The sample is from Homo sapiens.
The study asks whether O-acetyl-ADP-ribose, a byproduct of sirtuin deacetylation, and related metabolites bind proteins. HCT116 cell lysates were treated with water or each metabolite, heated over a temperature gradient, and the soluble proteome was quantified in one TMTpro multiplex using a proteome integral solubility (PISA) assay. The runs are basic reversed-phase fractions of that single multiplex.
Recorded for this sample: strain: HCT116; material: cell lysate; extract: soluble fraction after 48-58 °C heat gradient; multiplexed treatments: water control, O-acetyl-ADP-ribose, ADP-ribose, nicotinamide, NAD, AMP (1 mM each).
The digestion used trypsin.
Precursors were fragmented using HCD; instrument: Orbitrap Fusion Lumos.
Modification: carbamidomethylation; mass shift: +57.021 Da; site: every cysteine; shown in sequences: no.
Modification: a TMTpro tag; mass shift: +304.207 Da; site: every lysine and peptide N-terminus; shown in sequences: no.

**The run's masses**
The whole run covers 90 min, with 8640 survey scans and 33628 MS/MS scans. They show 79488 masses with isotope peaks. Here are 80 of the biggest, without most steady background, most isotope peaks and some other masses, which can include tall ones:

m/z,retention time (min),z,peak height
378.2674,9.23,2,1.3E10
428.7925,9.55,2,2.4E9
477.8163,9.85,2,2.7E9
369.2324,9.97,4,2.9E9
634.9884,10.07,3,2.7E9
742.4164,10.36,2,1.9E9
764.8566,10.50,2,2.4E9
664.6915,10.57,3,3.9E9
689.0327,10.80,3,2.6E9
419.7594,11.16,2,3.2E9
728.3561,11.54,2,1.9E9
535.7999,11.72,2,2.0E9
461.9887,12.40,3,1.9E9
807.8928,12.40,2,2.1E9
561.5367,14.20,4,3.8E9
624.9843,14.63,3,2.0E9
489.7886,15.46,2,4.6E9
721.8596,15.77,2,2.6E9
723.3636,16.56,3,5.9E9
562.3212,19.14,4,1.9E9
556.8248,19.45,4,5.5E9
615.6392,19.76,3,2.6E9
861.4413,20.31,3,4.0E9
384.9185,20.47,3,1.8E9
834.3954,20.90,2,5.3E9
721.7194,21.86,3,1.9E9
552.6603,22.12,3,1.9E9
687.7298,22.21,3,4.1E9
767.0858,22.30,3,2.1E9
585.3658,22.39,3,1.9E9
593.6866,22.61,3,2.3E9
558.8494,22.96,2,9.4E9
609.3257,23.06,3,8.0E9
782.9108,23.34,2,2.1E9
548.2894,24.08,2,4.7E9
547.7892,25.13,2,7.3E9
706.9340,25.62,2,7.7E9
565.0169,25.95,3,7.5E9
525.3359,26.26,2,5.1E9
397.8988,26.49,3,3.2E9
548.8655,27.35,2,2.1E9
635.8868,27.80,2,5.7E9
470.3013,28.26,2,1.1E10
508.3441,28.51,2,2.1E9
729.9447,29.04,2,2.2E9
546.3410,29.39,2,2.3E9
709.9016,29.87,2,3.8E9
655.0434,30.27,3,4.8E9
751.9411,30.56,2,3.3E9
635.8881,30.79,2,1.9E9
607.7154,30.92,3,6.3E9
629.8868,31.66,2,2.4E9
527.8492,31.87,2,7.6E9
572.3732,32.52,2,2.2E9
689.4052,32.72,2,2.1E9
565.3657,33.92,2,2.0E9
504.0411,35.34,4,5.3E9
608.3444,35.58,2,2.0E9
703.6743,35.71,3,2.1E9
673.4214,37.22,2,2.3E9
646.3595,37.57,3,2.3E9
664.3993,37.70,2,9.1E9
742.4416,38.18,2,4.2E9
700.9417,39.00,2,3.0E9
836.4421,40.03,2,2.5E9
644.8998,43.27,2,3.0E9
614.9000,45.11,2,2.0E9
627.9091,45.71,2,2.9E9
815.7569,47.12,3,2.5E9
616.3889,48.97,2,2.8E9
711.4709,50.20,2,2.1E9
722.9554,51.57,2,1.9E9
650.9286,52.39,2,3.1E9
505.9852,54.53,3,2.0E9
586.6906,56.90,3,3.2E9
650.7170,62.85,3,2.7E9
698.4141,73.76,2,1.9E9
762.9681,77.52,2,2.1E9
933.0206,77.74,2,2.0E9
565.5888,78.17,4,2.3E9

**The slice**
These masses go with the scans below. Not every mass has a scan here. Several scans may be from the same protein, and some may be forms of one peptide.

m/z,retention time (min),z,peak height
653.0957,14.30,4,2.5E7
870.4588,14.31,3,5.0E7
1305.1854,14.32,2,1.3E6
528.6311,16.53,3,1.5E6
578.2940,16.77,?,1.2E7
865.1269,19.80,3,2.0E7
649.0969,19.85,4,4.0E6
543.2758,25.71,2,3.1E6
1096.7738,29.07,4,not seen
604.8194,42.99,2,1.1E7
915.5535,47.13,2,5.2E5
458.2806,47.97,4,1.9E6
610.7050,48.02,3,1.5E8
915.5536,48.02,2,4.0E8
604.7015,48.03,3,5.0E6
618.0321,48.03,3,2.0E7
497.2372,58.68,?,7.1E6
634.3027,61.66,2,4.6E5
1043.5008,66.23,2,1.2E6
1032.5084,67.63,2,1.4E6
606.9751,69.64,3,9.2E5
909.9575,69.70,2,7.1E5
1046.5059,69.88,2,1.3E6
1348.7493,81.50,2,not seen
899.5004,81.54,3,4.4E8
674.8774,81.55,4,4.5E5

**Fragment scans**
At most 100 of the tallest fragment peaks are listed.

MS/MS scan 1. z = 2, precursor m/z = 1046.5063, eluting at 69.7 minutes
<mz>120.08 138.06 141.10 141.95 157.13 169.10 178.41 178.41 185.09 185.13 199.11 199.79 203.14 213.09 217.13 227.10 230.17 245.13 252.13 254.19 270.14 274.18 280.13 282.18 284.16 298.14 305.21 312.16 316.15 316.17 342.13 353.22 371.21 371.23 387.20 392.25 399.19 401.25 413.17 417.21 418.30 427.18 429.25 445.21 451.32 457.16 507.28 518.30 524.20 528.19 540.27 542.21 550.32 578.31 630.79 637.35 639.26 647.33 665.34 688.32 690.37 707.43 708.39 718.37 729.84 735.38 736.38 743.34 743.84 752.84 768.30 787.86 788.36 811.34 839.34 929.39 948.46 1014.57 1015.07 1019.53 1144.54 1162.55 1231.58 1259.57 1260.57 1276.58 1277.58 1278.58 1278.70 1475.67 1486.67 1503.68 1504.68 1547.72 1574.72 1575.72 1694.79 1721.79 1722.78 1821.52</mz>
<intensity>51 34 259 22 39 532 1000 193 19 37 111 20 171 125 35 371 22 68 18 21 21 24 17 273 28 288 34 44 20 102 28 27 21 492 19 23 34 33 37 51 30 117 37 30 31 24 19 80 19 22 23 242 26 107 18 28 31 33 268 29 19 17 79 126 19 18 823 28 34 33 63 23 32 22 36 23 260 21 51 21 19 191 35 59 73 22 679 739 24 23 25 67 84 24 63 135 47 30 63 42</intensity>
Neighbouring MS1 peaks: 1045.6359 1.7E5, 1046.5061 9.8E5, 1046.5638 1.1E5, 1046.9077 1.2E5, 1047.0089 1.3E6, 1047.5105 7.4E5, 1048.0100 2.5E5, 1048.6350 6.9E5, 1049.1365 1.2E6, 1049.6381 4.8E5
Likeliest peptide: SS[Formyl]ASAPDVDDPEAFPALA (prob. 0.80)
From: SERPINE1 mRNA-binding protein 1 (SERBP1, Q8NC51), if the peptide is right
Fragment assignments: 120.08 [F immonium]; 185.13 [y2-H2O]; 203.14 [y2]; 274.18 [y3]; 280.13 [int. PEA-H2O]; 282.18 [int. PAL]; 298.14 [int. PEA]; 305.21 [whole tag]; 312.16 [int. PDV]; 316.17 [int. AFP]; 342.13 [int. DPE]; 353.22 [y4-H2O]; 371.23 [y4]; 387.20 [int. AFPA]; 392.25 [b1]; 413.17 [int. DPEA]; 427.18 [int. PDVD]; 429.25 [int. FPAL]; 445.21 [int. PEAF]; 457.16 [int. DDPE]; 507.28 [b2]; 518.30 [y5]; 542.21 [int. PDVDD]; 550.32 [a3]; 578.31 [b3]; 637.35 [a4]; 639.26 [int. PDVDDP]; 647.33 [b4-H2O]; 665.34 [b4]; 708.39 [a5]; 718.37 [y7]; 736.38 [b5]; 948.46 [b7]; 1144.54 [y11]; 1162.55 [b9]; 1259.57 [y12]; 1260.57 [y12 13C]; 1277.58 [b10]; 1278.58 [b10 13C]; 1475.67 [a12]; 1503.68 [b12]; 1504.68 [b12 13C]; 1574.72 [b13]; 1721.79 [b14]

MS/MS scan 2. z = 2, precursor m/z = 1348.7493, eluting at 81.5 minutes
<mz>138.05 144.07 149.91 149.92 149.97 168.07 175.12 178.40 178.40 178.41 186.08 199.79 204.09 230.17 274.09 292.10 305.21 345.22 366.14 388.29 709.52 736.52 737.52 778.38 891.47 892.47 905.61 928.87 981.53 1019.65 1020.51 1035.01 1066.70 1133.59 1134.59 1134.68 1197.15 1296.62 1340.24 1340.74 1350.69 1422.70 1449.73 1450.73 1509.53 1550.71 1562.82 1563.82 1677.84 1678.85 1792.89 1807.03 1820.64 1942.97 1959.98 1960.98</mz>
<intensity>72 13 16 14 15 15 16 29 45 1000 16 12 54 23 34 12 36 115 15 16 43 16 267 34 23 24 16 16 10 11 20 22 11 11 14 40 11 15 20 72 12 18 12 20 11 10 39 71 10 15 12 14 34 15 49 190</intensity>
Likeliest peptide: KPANDITSQLEINFGDLGR (prob. 0.99)
From: SERPINE1 mRNA-binding protein 1 (SERBP1, Q8NC51)
Fragment assignments: 175.12 [y1]; 305.21 [whole tag]; 345.22 [y3]; 709.52 [a1]; 737.52 [b1]; 778.38 [y7]; 891.47 [y8]; 892.47 [y8 13C]; 905.61 [b3]; 1019.65 [b4]; 1020.51 [y9]; 1133.59 [y10]; 1134.59 [y10 13C]; 1134.68 [b5]; 1340.24 [precursor-NH3(2+)]; 1449.73 [y13]; 1450.73 [y13 13C]; 1562.82 [y14]; 1563.82 [y14 13C]; 1677.84 [y15]; 1678.85 [y15 13C]; 1959.98 [y18]

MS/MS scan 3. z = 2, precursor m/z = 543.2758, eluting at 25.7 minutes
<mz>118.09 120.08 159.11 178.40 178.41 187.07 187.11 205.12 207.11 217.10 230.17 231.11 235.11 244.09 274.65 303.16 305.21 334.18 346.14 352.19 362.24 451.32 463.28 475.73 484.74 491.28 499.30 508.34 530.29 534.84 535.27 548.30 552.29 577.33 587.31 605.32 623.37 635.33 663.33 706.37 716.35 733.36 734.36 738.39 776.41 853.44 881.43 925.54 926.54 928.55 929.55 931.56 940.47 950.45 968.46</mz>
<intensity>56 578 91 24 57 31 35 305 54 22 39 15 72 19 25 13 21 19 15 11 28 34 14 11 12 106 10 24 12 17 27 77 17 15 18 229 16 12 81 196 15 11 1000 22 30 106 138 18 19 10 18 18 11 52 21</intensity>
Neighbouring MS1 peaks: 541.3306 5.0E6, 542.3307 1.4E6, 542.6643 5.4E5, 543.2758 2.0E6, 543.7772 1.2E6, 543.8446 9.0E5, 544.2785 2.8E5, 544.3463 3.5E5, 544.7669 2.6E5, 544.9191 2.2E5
Likeliest peptide: GEGGEFSV (prob. 0.99)
From: SERPINE1 mRNA-binding protein 1 (SERBP1, Q8NC51)
Fragment assignments: 118.09 [y1]; 120.08 [F immonium]; 187.07 [int. EG]; 187.11 [y2-H2O]; 205.12 [y2]; 207.11 [int. FS-CO]; 217.10 [int. FS-H2O]; 235.11 [int. FS]; 244.09 [int. EGG]; 305.21 [whole tag]; 334.18 [y3-H2O]; 352.19 [y3]; 362.24 [b1]; 463.28 [a2]; 491.28 [b2]; 530.29 [b3-H2O]; 548.30 [b3]; 577.33 [a4]; 587.31 [b4-H2O]; 605.32 [b4]; 706.37 [a5]; 716.35 [b5-H2O]; 734.36 [b5]; 853.44 [a6]; 881.43 [b6]; 940.47 [a7]; 950.45 [b7-H2O]; 968.46 [b7]

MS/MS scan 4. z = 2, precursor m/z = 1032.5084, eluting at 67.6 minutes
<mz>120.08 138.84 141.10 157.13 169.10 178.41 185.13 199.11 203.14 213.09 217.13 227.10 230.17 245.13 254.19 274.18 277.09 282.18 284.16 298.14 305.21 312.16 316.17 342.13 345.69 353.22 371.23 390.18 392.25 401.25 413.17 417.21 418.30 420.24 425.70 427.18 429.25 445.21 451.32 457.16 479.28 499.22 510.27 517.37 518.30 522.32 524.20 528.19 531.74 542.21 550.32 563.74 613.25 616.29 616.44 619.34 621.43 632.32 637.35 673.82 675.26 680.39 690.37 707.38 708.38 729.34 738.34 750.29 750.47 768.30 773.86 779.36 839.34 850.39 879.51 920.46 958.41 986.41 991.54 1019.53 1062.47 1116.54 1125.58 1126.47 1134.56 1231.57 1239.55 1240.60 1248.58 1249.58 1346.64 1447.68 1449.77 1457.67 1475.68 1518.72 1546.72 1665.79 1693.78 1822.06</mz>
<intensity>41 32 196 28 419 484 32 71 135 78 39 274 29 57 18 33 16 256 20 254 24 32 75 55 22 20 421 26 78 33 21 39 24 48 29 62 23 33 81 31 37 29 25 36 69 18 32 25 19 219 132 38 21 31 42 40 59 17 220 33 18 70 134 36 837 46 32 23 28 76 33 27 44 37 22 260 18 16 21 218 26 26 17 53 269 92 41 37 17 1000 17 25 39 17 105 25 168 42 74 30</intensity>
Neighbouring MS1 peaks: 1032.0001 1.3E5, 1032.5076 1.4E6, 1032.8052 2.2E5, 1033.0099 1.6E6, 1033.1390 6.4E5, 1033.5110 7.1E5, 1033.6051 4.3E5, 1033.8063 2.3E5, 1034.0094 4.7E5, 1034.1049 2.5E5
Likeliest peptide: SSASAPDVDDPEAFPALA (prob. 0.99)
From: SERPINE1 mRNA-binding protein 1 (SERBP1, Q8NC51)
Fragment assignments: 120.08 [F immonium]; 141.10 [int. AP-CO]; 169.10 [int. AP]; 185.13 [y2-H2O]; 199.11 [int. PE-CO]; 203.14 [y2]; 213.09 [int. PD]; 217.13 [int. FP-CO]; 227.10 [int. PE]; 245.13 [int. FP]; 274.18 [y3]; 282.18 [int. PAL]; 298.14 [int. PEA]; 305.21 [whole tag]; 312.16 [int. PDV]; 316.17 [int. AFP]; 342.13 [int. DPE]; 353.22 [y4-H2O]; 371.23 [y4]; 392.25 [b1]; 413.17 [int. DPEA]; 427.18 [int. PDVD]; 429.25 [int. FPAL]; 445.21 [int. PEAF]; 457.16 [int. DDPE]; 479.28 [b2]; 518.30 [y5]; 522.32 [a3]; 542.21 [int. PDVDD]; 550.32 [b3]; 619.34 [b4-H2O]; 637.35 [b4]; 680.39 [a5]; 690.37 [b5-H2O]; 708.38 [b5]; 920.46 [b7]; 991.54 [a8]; 1019.53 [b8]; 1116.54 [b9-H2O]; 1134.56 [b9]; 1231.57 [b10-H2O]; 1249.58 [b10]; 1346.64 [b11]; 1447.68 [a12]; 1457.67 [b12-H2O]; 1475.68 [b12]; 1518.72 [a13]; 1546.72 [b13]; 1665.79 [a14]; 1693.78 [b14]

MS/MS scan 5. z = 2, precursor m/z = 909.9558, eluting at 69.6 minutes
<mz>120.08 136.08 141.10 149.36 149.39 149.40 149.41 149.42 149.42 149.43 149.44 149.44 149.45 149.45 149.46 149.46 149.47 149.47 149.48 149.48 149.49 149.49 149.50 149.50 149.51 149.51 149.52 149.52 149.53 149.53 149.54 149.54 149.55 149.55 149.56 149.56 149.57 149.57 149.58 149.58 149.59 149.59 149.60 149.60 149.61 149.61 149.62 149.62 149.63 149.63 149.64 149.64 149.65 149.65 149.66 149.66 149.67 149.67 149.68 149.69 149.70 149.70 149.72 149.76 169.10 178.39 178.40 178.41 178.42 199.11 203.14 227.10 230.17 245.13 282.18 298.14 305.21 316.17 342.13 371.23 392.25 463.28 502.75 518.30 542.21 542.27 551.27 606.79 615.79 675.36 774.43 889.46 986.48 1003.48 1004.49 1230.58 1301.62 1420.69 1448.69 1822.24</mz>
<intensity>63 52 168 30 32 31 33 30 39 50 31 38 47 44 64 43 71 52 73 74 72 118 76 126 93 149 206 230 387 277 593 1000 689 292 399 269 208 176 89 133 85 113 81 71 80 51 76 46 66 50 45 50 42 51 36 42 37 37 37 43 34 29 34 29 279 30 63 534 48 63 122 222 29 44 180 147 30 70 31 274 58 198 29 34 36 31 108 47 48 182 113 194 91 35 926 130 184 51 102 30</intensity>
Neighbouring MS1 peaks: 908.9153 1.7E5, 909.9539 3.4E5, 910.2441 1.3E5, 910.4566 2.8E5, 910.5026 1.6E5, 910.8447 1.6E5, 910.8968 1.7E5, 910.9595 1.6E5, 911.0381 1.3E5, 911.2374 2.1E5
Relative to scan 4, the neutral mass is about 245.11 Da lighter. The peaks in common include scan 4's b1, y2, y4 and y5. Shifted by that mass: that scan's b5 to 463.28 (b2 here), b7 to 675.36 (b4 here), b8 to 774.43 (b5 here), b9 to 889.46 (b6 here), b10 to 1004.49 (b7 here).
Likeliest peptide: SAPDVDDPEAFPALA (prob. 0.99)
From: SERPINE1 mRNA-binding protein 1 (SERBP1, Q8NC51)
Fragment assignments: 120.08 [F immonium]; 203.14 [y2]; 282.18 [int. PAL]; 298.14 [int. PEA]; 305.21 [whole tag]; 316.17 [int. AFP]; 342.13 [int. DPE]; 371.23 [y4]; 392.25 [b1]; 463.28 [b2]; 518.30 [y5]; 542.21 [int. PDVDD]; 675.36 [b4]; 774.43 [b5]; 889.46 [b6]; 986.48 [b7-H2O]; 1004.49 [b7]; 1230.58 [b9]; 1301.62 [b10]; 1420.69 [a11]; 1448.69 [b11]

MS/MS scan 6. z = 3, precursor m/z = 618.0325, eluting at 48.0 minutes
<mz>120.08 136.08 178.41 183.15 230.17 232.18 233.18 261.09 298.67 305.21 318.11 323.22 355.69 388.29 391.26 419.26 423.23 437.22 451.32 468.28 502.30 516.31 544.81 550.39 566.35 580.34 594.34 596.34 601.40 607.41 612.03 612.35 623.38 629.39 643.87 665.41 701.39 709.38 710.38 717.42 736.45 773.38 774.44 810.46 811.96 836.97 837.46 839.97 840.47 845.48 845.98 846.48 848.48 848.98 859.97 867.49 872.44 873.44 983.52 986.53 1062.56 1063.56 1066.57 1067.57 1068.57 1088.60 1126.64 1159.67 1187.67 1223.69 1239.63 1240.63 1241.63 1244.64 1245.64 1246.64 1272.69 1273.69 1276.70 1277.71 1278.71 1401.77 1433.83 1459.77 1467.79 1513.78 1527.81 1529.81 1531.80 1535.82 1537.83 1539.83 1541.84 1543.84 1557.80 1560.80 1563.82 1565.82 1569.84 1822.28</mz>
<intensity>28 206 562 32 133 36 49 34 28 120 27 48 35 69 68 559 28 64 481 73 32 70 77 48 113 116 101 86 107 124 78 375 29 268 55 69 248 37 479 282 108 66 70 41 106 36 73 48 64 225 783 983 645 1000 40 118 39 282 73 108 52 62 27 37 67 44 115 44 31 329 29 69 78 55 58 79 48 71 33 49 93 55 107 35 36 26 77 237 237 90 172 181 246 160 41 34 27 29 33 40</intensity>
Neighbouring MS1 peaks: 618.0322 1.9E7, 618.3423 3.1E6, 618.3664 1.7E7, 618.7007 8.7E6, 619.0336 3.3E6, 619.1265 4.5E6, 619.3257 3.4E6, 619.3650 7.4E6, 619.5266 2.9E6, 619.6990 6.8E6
Likeliest peptide: no confident match

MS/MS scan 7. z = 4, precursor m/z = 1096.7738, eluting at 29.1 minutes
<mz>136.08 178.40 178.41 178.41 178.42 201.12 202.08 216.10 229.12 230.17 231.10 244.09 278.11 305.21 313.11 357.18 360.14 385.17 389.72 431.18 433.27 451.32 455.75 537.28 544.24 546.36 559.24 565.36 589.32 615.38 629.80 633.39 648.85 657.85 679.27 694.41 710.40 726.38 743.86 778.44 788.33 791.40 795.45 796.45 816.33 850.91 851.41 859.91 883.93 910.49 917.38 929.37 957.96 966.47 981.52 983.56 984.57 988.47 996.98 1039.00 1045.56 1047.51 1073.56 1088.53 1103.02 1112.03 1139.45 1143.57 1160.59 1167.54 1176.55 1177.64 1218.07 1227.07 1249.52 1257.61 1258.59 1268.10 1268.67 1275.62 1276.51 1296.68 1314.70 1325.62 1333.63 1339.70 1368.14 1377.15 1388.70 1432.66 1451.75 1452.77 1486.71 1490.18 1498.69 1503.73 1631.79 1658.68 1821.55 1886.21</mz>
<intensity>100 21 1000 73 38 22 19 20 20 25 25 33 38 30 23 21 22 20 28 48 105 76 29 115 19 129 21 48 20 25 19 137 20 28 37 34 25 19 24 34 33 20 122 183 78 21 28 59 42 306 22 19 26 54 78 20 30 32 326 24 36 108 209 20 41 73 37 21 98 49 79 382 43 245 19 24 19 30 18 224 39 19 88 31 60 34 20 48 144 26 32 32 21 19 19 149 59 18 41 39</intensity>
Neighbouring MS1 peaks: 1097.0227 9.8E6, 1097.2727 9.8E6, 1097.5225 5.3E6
Likeliest peptide: QISYNYSDLDQSNVTEETPEGEEHHPVADTENK (prob. 0.99)
From: SERPINE1 mRNA-binding protein 1 (SERBP1, Q8NC51)
Fragment assignments: 136.08 [Y immonium]; 201.12 [int. IS]; 202.08 [int. SN]; 216.10 [int. QS]; 229.12 [int. DL]; 231.10 [int. TE]; 244.09 [int. DQ]; 278.11 [int. YN]; 305.21 [whole tag]; 357.18 [int. LDQ]; 360.14 [int. TEE]; 385.17 [int. TPEG]; 431.18 [int. SDLD]; 433.27 [b1]; 451.32 [y1]; 546.36 [b2]; 565.36 [y2]; 589.32 [y8(2+)]; 615.38 [b3-H2O]; 633.39 [b3]; 648.85 [y9-H2O(2+)]; 657.85 [y9(2+)]; 679.27 [int. PEGEEH]; 694.41 [y3]; 726.38 [y10(2+)]; 778.44 [b4-H2O]; 795.45 [y4]; 796.45 [b4]; 851.41 [y20(3+)]; 883.93 [y13(2+)]; 910.49 [b5]; 981.52 [y6]; 988.47 [y15-NH3(2+)]; 996.98 [y15(2+)]; 1039.00 [y16-NH3(2+)]; 1045.56 [a6]; 1047.51 [y16(2+)]; 1073.56 [b6]; 1103.02 [y17-H2O(2+)]; 1112.03 [y17(2+)]; 1143.57 [b7-NH3]; 1160.59 [b7]; 1167.54 [y18-H2O(2+)]; 1176.55 [y18(2+)]; 1177.64 [y8]; 1218.07 [y19-H2O(2+)]; 1227.07 [y19(2+)]; 1257.61 [b8-H2O]; 1258.59 [b8-NH3]; 1268.10 [y20-NH3(2+)]; 1275.62 [b8]; 1296.68 [y9-H2O]; 1314.70 [y9]; 1333.63 [y21(2+)]; 1368.14 [y22-H2O(2+)]; 1377.15 [y22(2+)]; 1388.70 [b9]; 1432.66 [y23-NH3(2+)]; 1451.75 [y10]; 1486.71 [b10-NH3]; 1490.18 [y24-NH3(2+)]; 1498.69 [y24(2+)]; 1503.73 [b10]; 1631.79 [b11]

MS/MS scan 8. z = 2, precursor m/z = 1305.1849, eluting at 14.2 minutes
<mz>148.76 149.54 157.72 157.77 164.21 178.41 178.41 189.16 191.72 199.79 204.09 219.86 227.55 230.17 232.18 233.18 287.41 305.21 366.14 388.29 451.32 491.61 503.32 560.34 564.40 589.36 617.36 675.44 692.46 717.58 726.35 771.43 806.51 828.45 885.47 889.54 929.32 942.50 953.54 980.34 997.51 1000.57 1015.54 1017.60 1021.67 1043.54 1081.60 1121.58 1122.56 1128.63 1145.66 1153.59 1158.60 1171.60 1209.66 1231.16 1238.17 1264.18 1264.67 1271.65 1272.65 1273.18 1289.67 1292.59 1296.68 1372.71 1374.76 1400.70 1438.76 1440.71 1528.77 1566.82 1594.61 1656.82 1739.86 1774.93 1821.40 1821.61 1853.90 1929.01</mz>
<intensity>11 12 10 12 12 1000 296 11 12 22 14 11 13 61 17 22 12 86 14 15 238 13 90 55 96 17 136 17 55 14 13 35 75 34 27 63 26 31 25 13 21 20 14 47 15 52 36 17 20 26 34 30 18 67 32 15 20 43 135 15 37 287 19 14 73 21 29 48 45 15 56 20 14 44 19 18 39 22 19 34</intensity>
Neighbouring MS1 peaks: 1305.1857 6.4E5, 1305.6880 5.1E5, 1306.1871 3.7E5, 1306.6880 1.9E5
Likeliest peptide: PTGGPGGGGTQTQQQM[Oxidation]NQLK (prob. 0.99)
From: Probable ATP-dependent RNA helicase DDX6 (DDX6, P26196)
Fragment assignments: 305.21 [whole tag]; 451.32 [y1]; 503.32 [b2]; 560.34 [b3]; 564.40 [y2]; 589.36 [a4]; 617.36 [b4]; 675.44 [y3-NH3]; 692.46 [y3]; 771.43 [b6]; 806.51 [y4]; 828.45 [b7]; 885.47 [b8]; 889.54 [y5-CH4SO]; 942.50 [b9]; 953.54 [y5]; 1015.54 [a10]; 1017.60 [y6-CH4SO]; 1043.54 [b10]; 1081.60 [y6]; 1145.66 [y7-CH4SO]; 1153.59 [b11-H2O]; 1171.60 [b11]; 1209.66 [y7]; 1272.65 [b12]; 1273.18 [precursor-CH4SO(2+)]; 1296.68 [precursor-NH3(2+)]; 1372.71 [a13]; 1374.76 [y9-CH4SO]; 1400.70 [b13]; 1438.76 [y9]; 1528.77 [b14]; 1566.82 [y10]; 1656.82 [b15]; 1739.86 [b16-CH4SO]; 1774.93 [y14-CH4SO]; 1853.90 [b17-CH4SO]; 1929.01 [y16-CH4SO]

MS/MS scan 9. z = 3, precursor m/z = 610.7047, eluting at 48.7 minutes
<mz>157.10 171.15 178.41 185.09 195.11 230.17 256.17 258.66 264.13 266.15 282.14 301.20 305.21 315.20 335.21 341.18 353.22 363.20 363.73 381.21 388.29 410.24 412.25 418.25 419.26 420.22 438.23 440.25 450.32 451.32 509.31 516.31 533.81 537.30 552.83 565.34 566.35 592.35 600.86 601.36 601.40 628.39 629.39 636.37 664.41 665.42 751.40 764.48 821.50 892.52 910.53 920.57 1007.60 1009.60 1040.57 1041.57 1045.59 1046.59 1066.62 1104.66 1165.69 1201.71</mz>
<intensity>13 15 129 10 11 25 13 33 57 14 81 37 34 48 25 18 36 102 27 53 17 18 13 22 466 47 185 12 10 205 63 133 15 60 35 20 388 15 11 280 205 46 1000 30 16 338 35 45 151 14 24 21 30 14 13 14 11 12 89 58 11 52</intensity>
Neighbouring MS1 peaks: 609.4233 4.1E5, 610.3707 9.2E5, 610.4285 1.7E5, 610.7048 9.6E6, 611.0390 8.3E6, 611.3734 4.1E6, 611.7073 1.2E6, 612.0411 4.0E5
Likeliest peptide: NPLPPSVGVVDK (prob. 0.99)
From: SERPINE1 mRNA-binding protein 1 (SERBP1, Q8NC51)
Fragment assignments: 157.10 [int. VG]; 185.09 [int. PS]; 195.11 [int. PP]; 256.17 [int. VGV]; 264.13 [int. PPS-H2O]; 282.14 [int. PPS]; 305.21 [whole tag]; 341.18 [int. PSVG]; 381.21 [int. PPSV]; 419.26 [b1]; 438.23 [int. PPSVG]; 440.25 [int. PSVGV]; 451.32 [y1]; 516.31 [b2]; 537.30 [int. PPSVGV]; 552.83 [y8(2+)]; 566.35 [y2]; 592.35 [y9-H2O(2+)]; 601.36 [y9(2+)]; 601.40 [a3]; 629.39 [b3]; 665.42 [y3]; 764.48 [y4]; 821.50 [y5]; 892.52 [b6-H2O]; 910.53 [b6]; 920.57 [y6]; 1007.60 [y7]; 1009.60 [b7]; 1066.62 [b8]; 1104.66 [y8]; 1165.69 [b9]; 1201.71 [y9]

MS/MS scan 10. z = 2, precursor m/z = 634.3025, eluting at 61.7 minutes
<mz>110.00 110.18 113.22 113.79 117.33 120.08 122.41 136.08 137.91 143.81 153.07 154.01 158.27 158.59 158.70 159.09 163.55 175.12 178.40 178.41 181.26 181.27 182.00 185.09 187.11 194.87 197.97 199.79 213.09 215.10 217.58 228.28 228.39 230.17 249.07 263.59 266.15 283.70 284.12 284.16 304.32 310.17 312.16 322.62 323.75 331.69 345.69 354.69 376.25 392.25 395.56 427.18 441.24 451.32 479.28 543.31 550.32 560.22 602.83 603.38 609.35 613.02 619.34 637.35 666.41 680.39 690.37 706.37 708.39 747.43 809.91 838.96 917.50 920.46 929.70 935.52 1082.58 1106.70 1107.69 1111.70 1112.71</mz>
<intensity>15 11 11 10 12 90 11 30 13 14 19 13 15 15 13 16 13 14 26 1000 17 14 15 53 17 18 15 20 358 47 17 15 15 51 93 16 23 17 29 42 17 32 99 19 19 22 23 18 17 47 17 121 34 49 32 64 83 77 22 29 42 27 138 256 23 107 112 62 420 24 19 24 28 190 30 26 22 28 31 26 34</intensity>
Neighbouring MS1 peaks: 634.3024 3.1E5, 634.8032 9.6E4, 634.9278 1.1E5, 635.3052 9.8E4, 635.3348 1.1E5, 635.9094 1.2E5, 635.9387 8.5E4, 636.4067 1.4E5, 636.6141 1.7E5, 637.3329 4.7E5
Against scan 4, the neutral mass is about 796.41 Da lighter. Shared peaks include scan 4's b1, b2, b3, b4, b5 and b7.
Likeliest peptide: SSASAPDVDD (prob. 0.99)
From: SERPINE1 mRNA-binding protein 1 (SERBP1, Q8NC51)
Fragment assignments: 249.07 [y2]; 284.12 [int. APD]; 312.16 [int. PDV]; 392.25 [b1]; 427.18 [int. PDVD]; 479.28 [b2]; 550.32 [b3]; 560.22 [y5]; 609.35 [a4]; 619.34 [b4-H2O]; 637.35 [b4]; 680.39 [a5]; 690.37 [b5-H2O]; 708.39 [b5]; 920.46 [b7]

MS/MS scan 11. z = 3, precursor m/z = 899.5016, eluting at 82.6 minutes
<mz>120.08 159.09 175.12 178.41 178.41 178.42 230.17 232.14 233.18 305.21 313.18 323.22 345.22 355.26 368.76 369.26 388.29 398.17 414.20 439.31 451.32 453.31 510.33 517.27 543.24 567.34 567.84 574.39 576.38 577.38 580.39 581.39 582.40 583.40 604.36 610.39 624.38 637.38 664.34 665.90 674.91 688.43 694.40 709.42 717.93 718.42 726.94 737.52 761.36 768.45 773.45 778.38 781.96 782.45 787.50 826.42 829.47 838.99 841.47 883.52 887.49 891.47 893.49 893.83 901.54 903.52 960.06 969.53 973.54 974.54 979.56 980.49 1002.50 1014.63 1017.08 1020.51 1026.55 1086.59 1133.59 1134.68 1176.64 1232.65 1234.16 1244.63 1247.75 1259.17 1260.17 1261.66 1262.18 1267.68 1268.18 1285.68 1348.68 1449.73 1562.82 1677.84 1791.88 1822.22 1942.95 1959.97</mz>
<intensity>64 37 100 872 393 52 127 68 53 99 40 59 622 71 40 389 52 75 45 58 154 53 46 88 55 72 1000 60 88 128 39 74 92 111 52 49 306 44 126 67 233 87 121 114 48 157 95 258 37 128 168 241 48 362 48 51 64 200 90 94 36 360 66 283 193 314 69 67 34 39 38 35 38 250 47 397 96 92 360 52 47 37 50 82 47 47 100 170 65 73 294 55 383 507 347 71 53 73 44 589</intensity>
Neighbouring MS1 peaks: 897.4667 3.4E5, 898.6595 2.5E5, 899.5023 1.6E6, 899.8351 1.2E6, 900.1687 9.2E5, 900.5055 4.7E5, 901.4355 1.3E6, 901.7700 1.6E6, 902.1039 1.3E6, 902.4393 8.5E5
The same neutral mass as scan 2, in a different charge state. Recurring here: scan 2's y7, y8, y9, y10, y13, y14, y15 and y18.
Likeliest peptide: KPANDITSQLEINFGDLGR (prob. 0.99)
From: SERPINE1 mRNA-binding protein 1 (SERBP1, Q8NC51)
Fragment assignments: 120.08 [F immonium]; 175.12 [y1]; 232.14 [y2]; 305.21 [whole tag]; 345.22 [y3]; 369.26 [b1(2+)]; 398.17 [int. PAND]; 414.20 [int. ANDI]; 453.31 [b3(2+)]; 510.33 [b4(2+)]; 517.27 [y5]; 567.84 [b5(2+)]; 624.38 [b6(2+)]; 664.34 [y6]; 665.90 [b7-H2O(2+)]; 674.91 [b7(2+)]; 709.42 [b8-H2O(2+)]; 718.42 [b8(2+)]; 737.52 [b1]; 761.36 [y7-NH3]; 773.45 [b9-H2O(2+)]; 778.38 [y7]; 782.45 [b9(2+)]; 838.99 [b10(2+)]; 891.47 [y8]; 893.49 [precursor-H2O(3+)]; 893.83 [precursor-NH3(3+)]; 903.52 [b11(2+)]; 960.06 [b12(2+)]; 980.49 [y18(2+)]; 1002.50 [y9-H2O]; 1017.08 [b13(2+)]; 1020.51 [y9]; 1133.59 [y10]; 1134.68 [b5]; 1176.64 [b16(2+)]; 1244.63 [y11-NH3]; 1247.75 [b6]; 1261.66 [y11]; 1348.68 [y12]; 1449.73 [y13]; 1562.82 [y14]; 1677.84 [y15]; 1791.88 [y16]; 1942.95 [y18-NH3]; 1959.97 [y18]

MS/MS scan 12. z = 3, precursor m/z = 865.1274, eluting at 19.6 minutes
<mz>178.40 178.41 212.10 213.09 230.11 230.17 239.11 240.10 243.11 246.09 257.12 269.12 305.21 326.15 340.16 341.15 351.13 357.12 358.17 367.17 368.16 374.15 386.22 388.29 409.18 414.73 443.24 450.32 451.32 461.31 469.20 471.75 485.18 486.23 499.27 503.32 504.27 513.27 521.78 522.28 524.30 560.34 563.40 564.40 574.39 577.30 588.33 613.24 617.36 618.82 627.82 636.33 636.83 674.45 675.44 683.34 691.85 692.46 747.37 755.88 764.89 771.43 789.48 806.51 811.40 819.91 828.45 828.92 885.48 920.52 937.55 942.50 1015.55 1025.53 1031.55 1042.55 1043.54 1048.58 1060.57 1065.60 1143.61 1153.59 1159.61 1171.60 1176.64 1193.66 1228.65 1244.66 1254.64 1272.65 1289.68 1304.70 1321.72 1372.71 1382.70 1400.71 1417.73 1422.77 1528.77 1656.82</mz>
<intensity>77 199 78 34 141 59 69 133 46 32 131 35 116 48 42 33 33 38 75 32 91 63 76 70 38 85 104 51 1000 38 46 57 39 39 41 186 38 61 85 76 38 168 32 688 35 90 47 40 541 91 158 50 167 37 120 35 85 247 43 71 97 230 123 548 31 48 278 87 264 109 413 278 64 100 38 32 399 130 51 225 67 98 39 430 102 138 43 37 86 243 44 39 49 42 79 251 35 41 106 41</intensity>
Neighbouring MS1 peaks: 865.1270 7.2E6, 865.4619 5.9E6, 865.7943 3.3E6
Against scan 8, the neutral mass is about 15.99 Da lighter. The peaks in common include scan 8's b12, b13, b14, b15, y1, y2, y3 and y4. Moved by the same mass: scan 8's y5 to 937.55, y6 to 1065.60, y7 to 1193.66, y9 to 1422.77.
Likeliest peptide: PTGGPGGGGTQTQQQMNQLK (prob. 0.99)
From: Probable ATP-dependent RNA helicase DDX6 (DDX6, P26196)
Fragment assignments: 212.10 [int. GGP]; 230.11 [int. TQ]; 243.11 [int. NQ]; 246.09 [int. MN]; 257.12 [int. QQ]; 269.12 [int. GGPG]; 305.21 [whole tag]; 326.15 [int. PGGGG]; 340.16 [int. QTQ-H2O]; 358.17 [int. QTQ]; 374.15 [int. QMN]; 451.32 [y1]; 486.23 [int. QTQQ]; 503.32 [b2]; 560.34 [b3]; 564.40 [y2]; 617.36 [b4]; 674.45 [y3-H2O]; 675.44 [y3-NH3]; 692.46 [y3]; 771.43 [b6]; 789.48 [y4-NH3]; 806.51 [y4]; 828.45 [b7]; 885.48 [b8]; 920.52 [y5-NH3]; 937.55 [y5]; 942.50 [b9]; 1015.55 [a10]; 1025.53 [b10-H2O]; 1043.54 [b10]; 1048.58 [y6-NH3]; 1065.60 [y6]; 1143.61 [a11]; 1153.59 [b11-H2O]; 1171.60 [b11]; 1176.64 [y7-NH3]; 1193.66 [y7]; 1244.66 [a12]; 1254.64 [b12-H2O]; 1272.65 [b12]; 1304.70 [y8-NH3]; 1321.72 [y8]; 1372.71 [a13]; 1382.70 [b13-H2O]; 1400.71 [b13]; 1422.77 [y9]; 1528.77 [b14]; 1656.82 [b15]

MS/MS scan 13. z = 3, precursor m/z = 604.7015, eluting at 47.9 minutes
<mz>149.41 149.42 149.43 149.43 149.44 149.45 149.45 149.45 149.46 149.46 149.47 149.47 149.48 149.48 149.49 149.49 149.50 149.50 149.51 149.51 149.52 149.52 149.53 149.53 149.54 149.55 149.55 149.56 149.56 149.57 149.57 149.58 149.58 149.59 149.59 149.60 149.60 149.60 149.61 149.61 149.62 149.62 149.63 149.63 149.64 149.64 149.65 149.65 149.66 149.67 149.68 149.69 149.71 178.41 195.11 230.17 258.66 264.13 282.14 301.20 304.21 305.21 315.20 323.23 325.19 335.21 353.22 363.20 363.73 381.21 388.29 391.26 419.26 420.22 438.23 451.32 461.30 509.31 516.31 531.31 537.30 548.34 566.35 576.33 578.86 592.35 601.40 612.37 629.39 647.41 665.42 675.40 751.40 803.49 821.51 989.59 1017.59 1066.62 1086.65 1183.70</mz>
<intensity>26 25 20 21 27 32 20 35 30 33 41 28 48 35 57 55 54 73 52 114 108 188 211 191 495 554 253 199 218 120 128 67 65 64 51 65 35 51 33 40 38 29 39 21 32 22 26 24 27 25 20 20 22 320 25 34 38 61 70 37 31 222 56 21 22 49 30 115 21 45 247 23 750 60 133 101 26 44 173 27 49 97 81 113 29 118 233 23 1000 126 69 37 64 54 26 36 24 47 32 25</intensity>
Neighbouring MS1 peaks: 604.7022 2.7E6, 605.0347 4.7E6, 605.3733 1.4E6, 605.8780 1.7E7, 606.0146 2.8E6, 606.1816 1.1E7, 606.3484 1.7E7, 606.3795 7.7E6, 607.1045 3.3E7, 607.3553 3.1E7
Likeliest peptide: no reliable match

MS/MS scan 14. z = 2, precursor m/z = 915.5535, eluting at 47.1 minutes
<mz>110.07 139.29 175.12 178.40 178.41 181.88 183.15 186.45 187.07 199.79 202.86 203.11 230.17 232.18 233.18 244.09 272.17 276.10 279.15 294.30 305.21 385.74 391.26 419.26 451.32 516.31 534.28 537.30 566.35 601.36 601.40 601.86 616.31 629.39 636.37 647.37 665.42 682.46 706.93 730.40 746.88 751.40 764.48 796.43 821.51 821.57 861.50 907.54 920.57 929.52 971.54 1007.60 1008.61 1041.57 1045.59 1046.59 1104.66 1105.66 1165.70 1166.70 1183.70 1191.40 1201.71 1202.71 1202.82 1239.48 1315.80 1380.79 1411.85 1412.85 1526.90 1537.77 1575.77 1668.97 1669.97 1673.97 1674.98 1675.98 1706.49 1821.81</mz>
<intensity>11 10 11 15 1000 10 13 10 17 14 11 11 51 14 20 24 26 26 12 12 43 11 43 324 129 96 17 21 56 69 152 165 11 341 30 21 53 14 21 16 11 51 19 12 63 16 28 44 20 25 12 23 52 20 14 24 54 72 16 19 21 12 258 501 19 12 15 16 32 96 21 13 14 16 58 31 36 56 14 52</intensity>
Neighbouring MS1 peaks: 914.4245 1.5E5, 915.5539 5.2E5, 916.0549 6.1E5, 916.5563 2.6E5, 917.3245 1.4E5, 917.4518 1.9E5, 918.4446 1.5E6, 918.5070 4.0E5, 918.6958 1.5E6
Same neutral mass as scan 9, at another charge, but 2 min earlier. The peaks in common include that scan's y3, y4, y5, y6, y7, y8, y9 and y9(2+).
Likeliest peptide: NPLPPSVGVVDK (prob. 0.99)
From: SERPINE1 mRNA-binding protein 1 (SERBP1, Q8NC51)
Fragment assignments: 305.21 [whole tag]; 391.26 [a1]; 419.26 [b1]; 451.32 [y1]; 516.31 [b2]; 537.30 [int. PPSVGV]; 566.35 [y2]; 601.36 [y9(2+)]; 601.40 [a3]; 629.39 [b3]; 665.42 [y3]; 764.48 [y4]; 821.51 [y5]; 920.57 [y6]; 1007.60 [y7]; 1104.66 [y8]; 1105.66 [y8 13C]; 1165.70 [b9]; 1166.70 [b9 13C]; 1183.70 [y9-H2O]; 1201.71 [y9]; 1411.85 [y11]

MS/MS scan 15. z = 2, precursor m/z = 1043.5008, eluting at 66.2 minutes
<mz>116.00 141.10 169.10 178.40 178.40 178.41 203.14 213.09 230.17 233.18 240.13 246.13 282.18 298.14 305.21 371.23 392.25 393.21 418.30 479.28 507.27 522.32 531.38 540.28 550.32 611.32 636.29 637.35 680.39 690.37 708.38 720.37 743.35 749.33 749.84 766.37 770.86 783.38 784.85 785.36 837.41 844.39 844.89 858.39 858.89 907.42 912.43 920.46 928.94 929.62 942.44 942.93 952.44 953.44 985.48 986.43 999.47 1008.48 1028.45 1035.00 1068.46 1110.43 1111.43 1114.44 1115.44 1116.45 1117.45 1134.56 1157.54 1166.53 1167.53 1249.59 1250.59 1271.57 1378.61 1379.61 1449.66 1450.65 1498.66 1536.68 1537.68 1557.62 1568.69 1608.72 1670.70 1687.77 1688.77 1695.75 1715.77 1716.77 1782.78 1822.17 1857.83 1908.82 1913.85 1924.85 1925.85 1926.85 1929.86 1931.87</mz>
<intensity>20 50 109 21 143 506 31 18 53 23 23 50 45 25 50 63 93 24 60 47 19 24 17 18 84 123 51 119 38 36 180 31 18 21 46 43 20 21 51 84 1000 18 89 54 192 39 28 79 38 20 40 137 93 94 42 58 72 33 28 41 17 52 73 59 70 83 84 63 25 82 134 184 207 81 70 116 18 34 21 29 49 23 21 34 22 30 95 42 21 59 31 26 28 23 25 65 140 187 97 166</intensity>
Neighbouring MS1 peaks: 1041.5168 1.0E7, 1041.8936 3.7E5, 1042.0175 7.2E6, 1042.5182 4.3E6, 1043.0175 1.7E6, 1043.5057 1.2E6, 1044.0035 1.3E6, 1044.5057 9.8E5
Against scan 4, this peptide measures about 21.98 Da heavier. Shared peaks include that scan's b3, b4, b5, b7, b9, b10, y2 and y4. Moved by the same mass: scan 4's b13 to 1568.69, b14 to 1715.77.
Likeliest peptide: SSASAPDVDDPEAFPALA with a sodium ion in place of a proton (+21.982 Da) (unlocalised) (prob. 0.90)
From: SERPINE1 mRNA-binding protein 1 (SERBP1, Q8NC51)
Fragment assignments: 203.14 [y2]; 282.18 [int. PAL]; 305.21 [whole tag]; 371.23 [y4]; 392.25 [b1]; 479.28 [b2]; 522.32 [a3]; 550.32 [b3]; 637.35 [b4]; 680.39 [a5]; 690.37 [b5-H2O]; 708.38 [b5]; 837.41 [y8]; 920.46 [b7]; 952.44 [y9]; 953.44 [y9 13C]; 1134.56 [b9]; 1166.53 [y11]; 1249.59 [b10]; 1250.59 [b10 13C]; 1378.61 [y13]; 1379.61 [y13 13C]; 1449.66 [y14]; 1536.68 [y15]; 1537.68 [y15 13C]; 1568.69 [b13]; 1687.77 [a14]; 1715.77 [b14]

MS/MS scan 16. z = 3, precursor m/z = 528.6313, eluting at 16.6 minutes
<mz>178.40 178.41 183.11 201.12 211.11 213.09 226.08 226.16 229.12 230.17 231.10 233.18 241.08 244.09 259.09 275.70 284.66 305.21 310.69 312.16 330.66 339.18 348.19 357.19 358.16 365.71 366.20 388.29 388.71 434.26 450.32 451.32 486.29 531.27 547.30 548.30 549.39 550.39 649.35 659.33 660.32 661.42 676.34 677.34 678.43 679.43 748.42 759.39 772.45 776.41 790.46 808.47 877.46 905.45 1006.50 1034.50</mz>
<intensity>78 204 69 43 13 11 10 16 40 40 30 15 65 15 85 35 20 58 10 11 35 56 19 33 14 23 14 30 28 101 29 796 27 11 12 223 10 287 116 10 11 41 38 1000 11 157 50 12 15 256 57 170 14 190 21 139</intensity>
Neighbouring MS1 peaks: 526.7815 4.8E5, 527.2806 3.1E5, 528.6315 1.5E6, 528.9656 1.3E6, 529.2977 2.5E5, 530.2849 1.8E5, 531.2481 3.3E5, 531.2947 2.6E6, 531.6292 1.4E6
Likeliest peptide: ENEVEEVK (prob. 0.99)
From: SERPINE1 mRNA-binding protein 1 (SERBP1, Q8NC51)
Fragment assignments: 201.12 [int. EV-CO]; 211.11 [int. EV-H2O]; 226.08 [int. NE-H2O]; 226.16 [y1(2+)]; 229.12 [int. EV]; 231.10 [int. EE-CO]; 241.08 [int. EE-H2O]; 244.09 [int. NE]; 259.09 [int. EE]; 275.70 [y2(2+)]; 305.21 [whole tag]; 358.16 [int. EVE]; 434.26 [b1]; 451.32 [y1]; 531.27 [b2-NH3]; 548.30 [b2]; 550.39 [y2]; 649.35 [a3]; 659.33 [b3-H2O]; 660.32 [b3-NH3]; 661.42 [y3-H2O]; 677.34 [b3]; 679.43 [y3]; 748.42 [a4]; 759.39 [b4-NH3]; 776.41 [b4]; 790.46 [y4-H2O]; 808.47 [y4]; 877.46 [a5]; 905.45 [b5]; 1006.50 [a6]; 1034.50 [b6]

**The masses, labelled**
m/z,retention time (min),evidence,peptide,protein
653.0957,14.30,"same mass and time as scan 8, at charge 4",PTGGPGGGGTQTQQQM[Oxidation]NQLK,DDX6
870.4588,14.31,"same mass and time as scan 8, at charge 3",PTGGPGGGGTQTQQQM[Oxidation]NQLK,DDX6
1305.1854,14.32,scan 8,PTGGPGGGGTQTQQQM[Oxidation]NQLK,DDX6
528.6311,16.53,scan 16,ENEVEEVK,SERBP1
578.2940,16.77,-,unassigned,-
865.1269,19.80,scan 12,PTGGPGGGGTQTQQQMNQLK,DDX6
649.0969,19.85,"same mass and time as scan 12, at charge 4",PTGGPGGGGTQTQQQMNQLK,DDX6
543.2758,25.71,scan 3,GEGGEFSV,SERBP1
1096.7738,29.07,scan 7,QISYNYSDLDQSNVTEETPEGEEHHPVADTENK,SERBP1
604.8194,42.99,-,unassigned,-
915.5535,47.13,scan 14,NPLPPSVGVVDK,SERBP1
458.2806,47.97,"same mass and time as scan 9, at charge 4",NPLPPSVGVVDK,SERBP1
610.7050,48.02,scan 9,NPLPPSVGVVDK,SERBP1
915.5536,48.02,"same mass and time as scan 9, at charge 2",NPLPPSVGVVDK,SERBP1
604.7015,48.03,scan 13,unassigned,-
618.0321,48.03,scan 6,unassigned,-
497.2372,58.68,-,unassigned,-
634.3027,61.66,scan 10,SSASAPDVDD,SERBP1
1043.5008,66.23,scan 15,SSASAPDVDDPEAFPALA with a sodium ion in place of a proton (+21.982 Da); the site is not settled,SERBP1
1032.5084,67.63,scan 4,SSASAPDVDDPEAFPALA,SERBP1
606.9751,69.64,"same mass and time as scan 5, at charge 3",SAPDVDDPEAFPALA,SERBP1
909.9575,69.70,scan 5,SAPDVDDPEAFPALA,SERBP1
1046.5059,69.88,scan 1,SS[Formyl]ASAPDVDDPEAFPALA (uncertain),"SERBP1, if the peptide is right"
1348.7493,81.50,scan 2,KPANDITSQLEINFGDLGR,SERBP1
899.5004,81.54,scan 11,KPANDITSQLEINFGDLGR,SERBP1
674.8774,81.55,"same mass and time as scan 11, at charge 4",KPANDITSQLEINFGDLGR,SERBP1

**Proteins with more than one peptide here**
- Scans 2, 3, 4, 5, 7, 9, 10, 11, 14, 15 and 16: 8 peptides of SERPINE1 mRNA-binding protein 1 (SERBP1, Q8NC51). These scans cover residues 80-91, 146-153, 241-281, 346-364 and 391-408 of its 408 residues. Scan 1 may belong here too.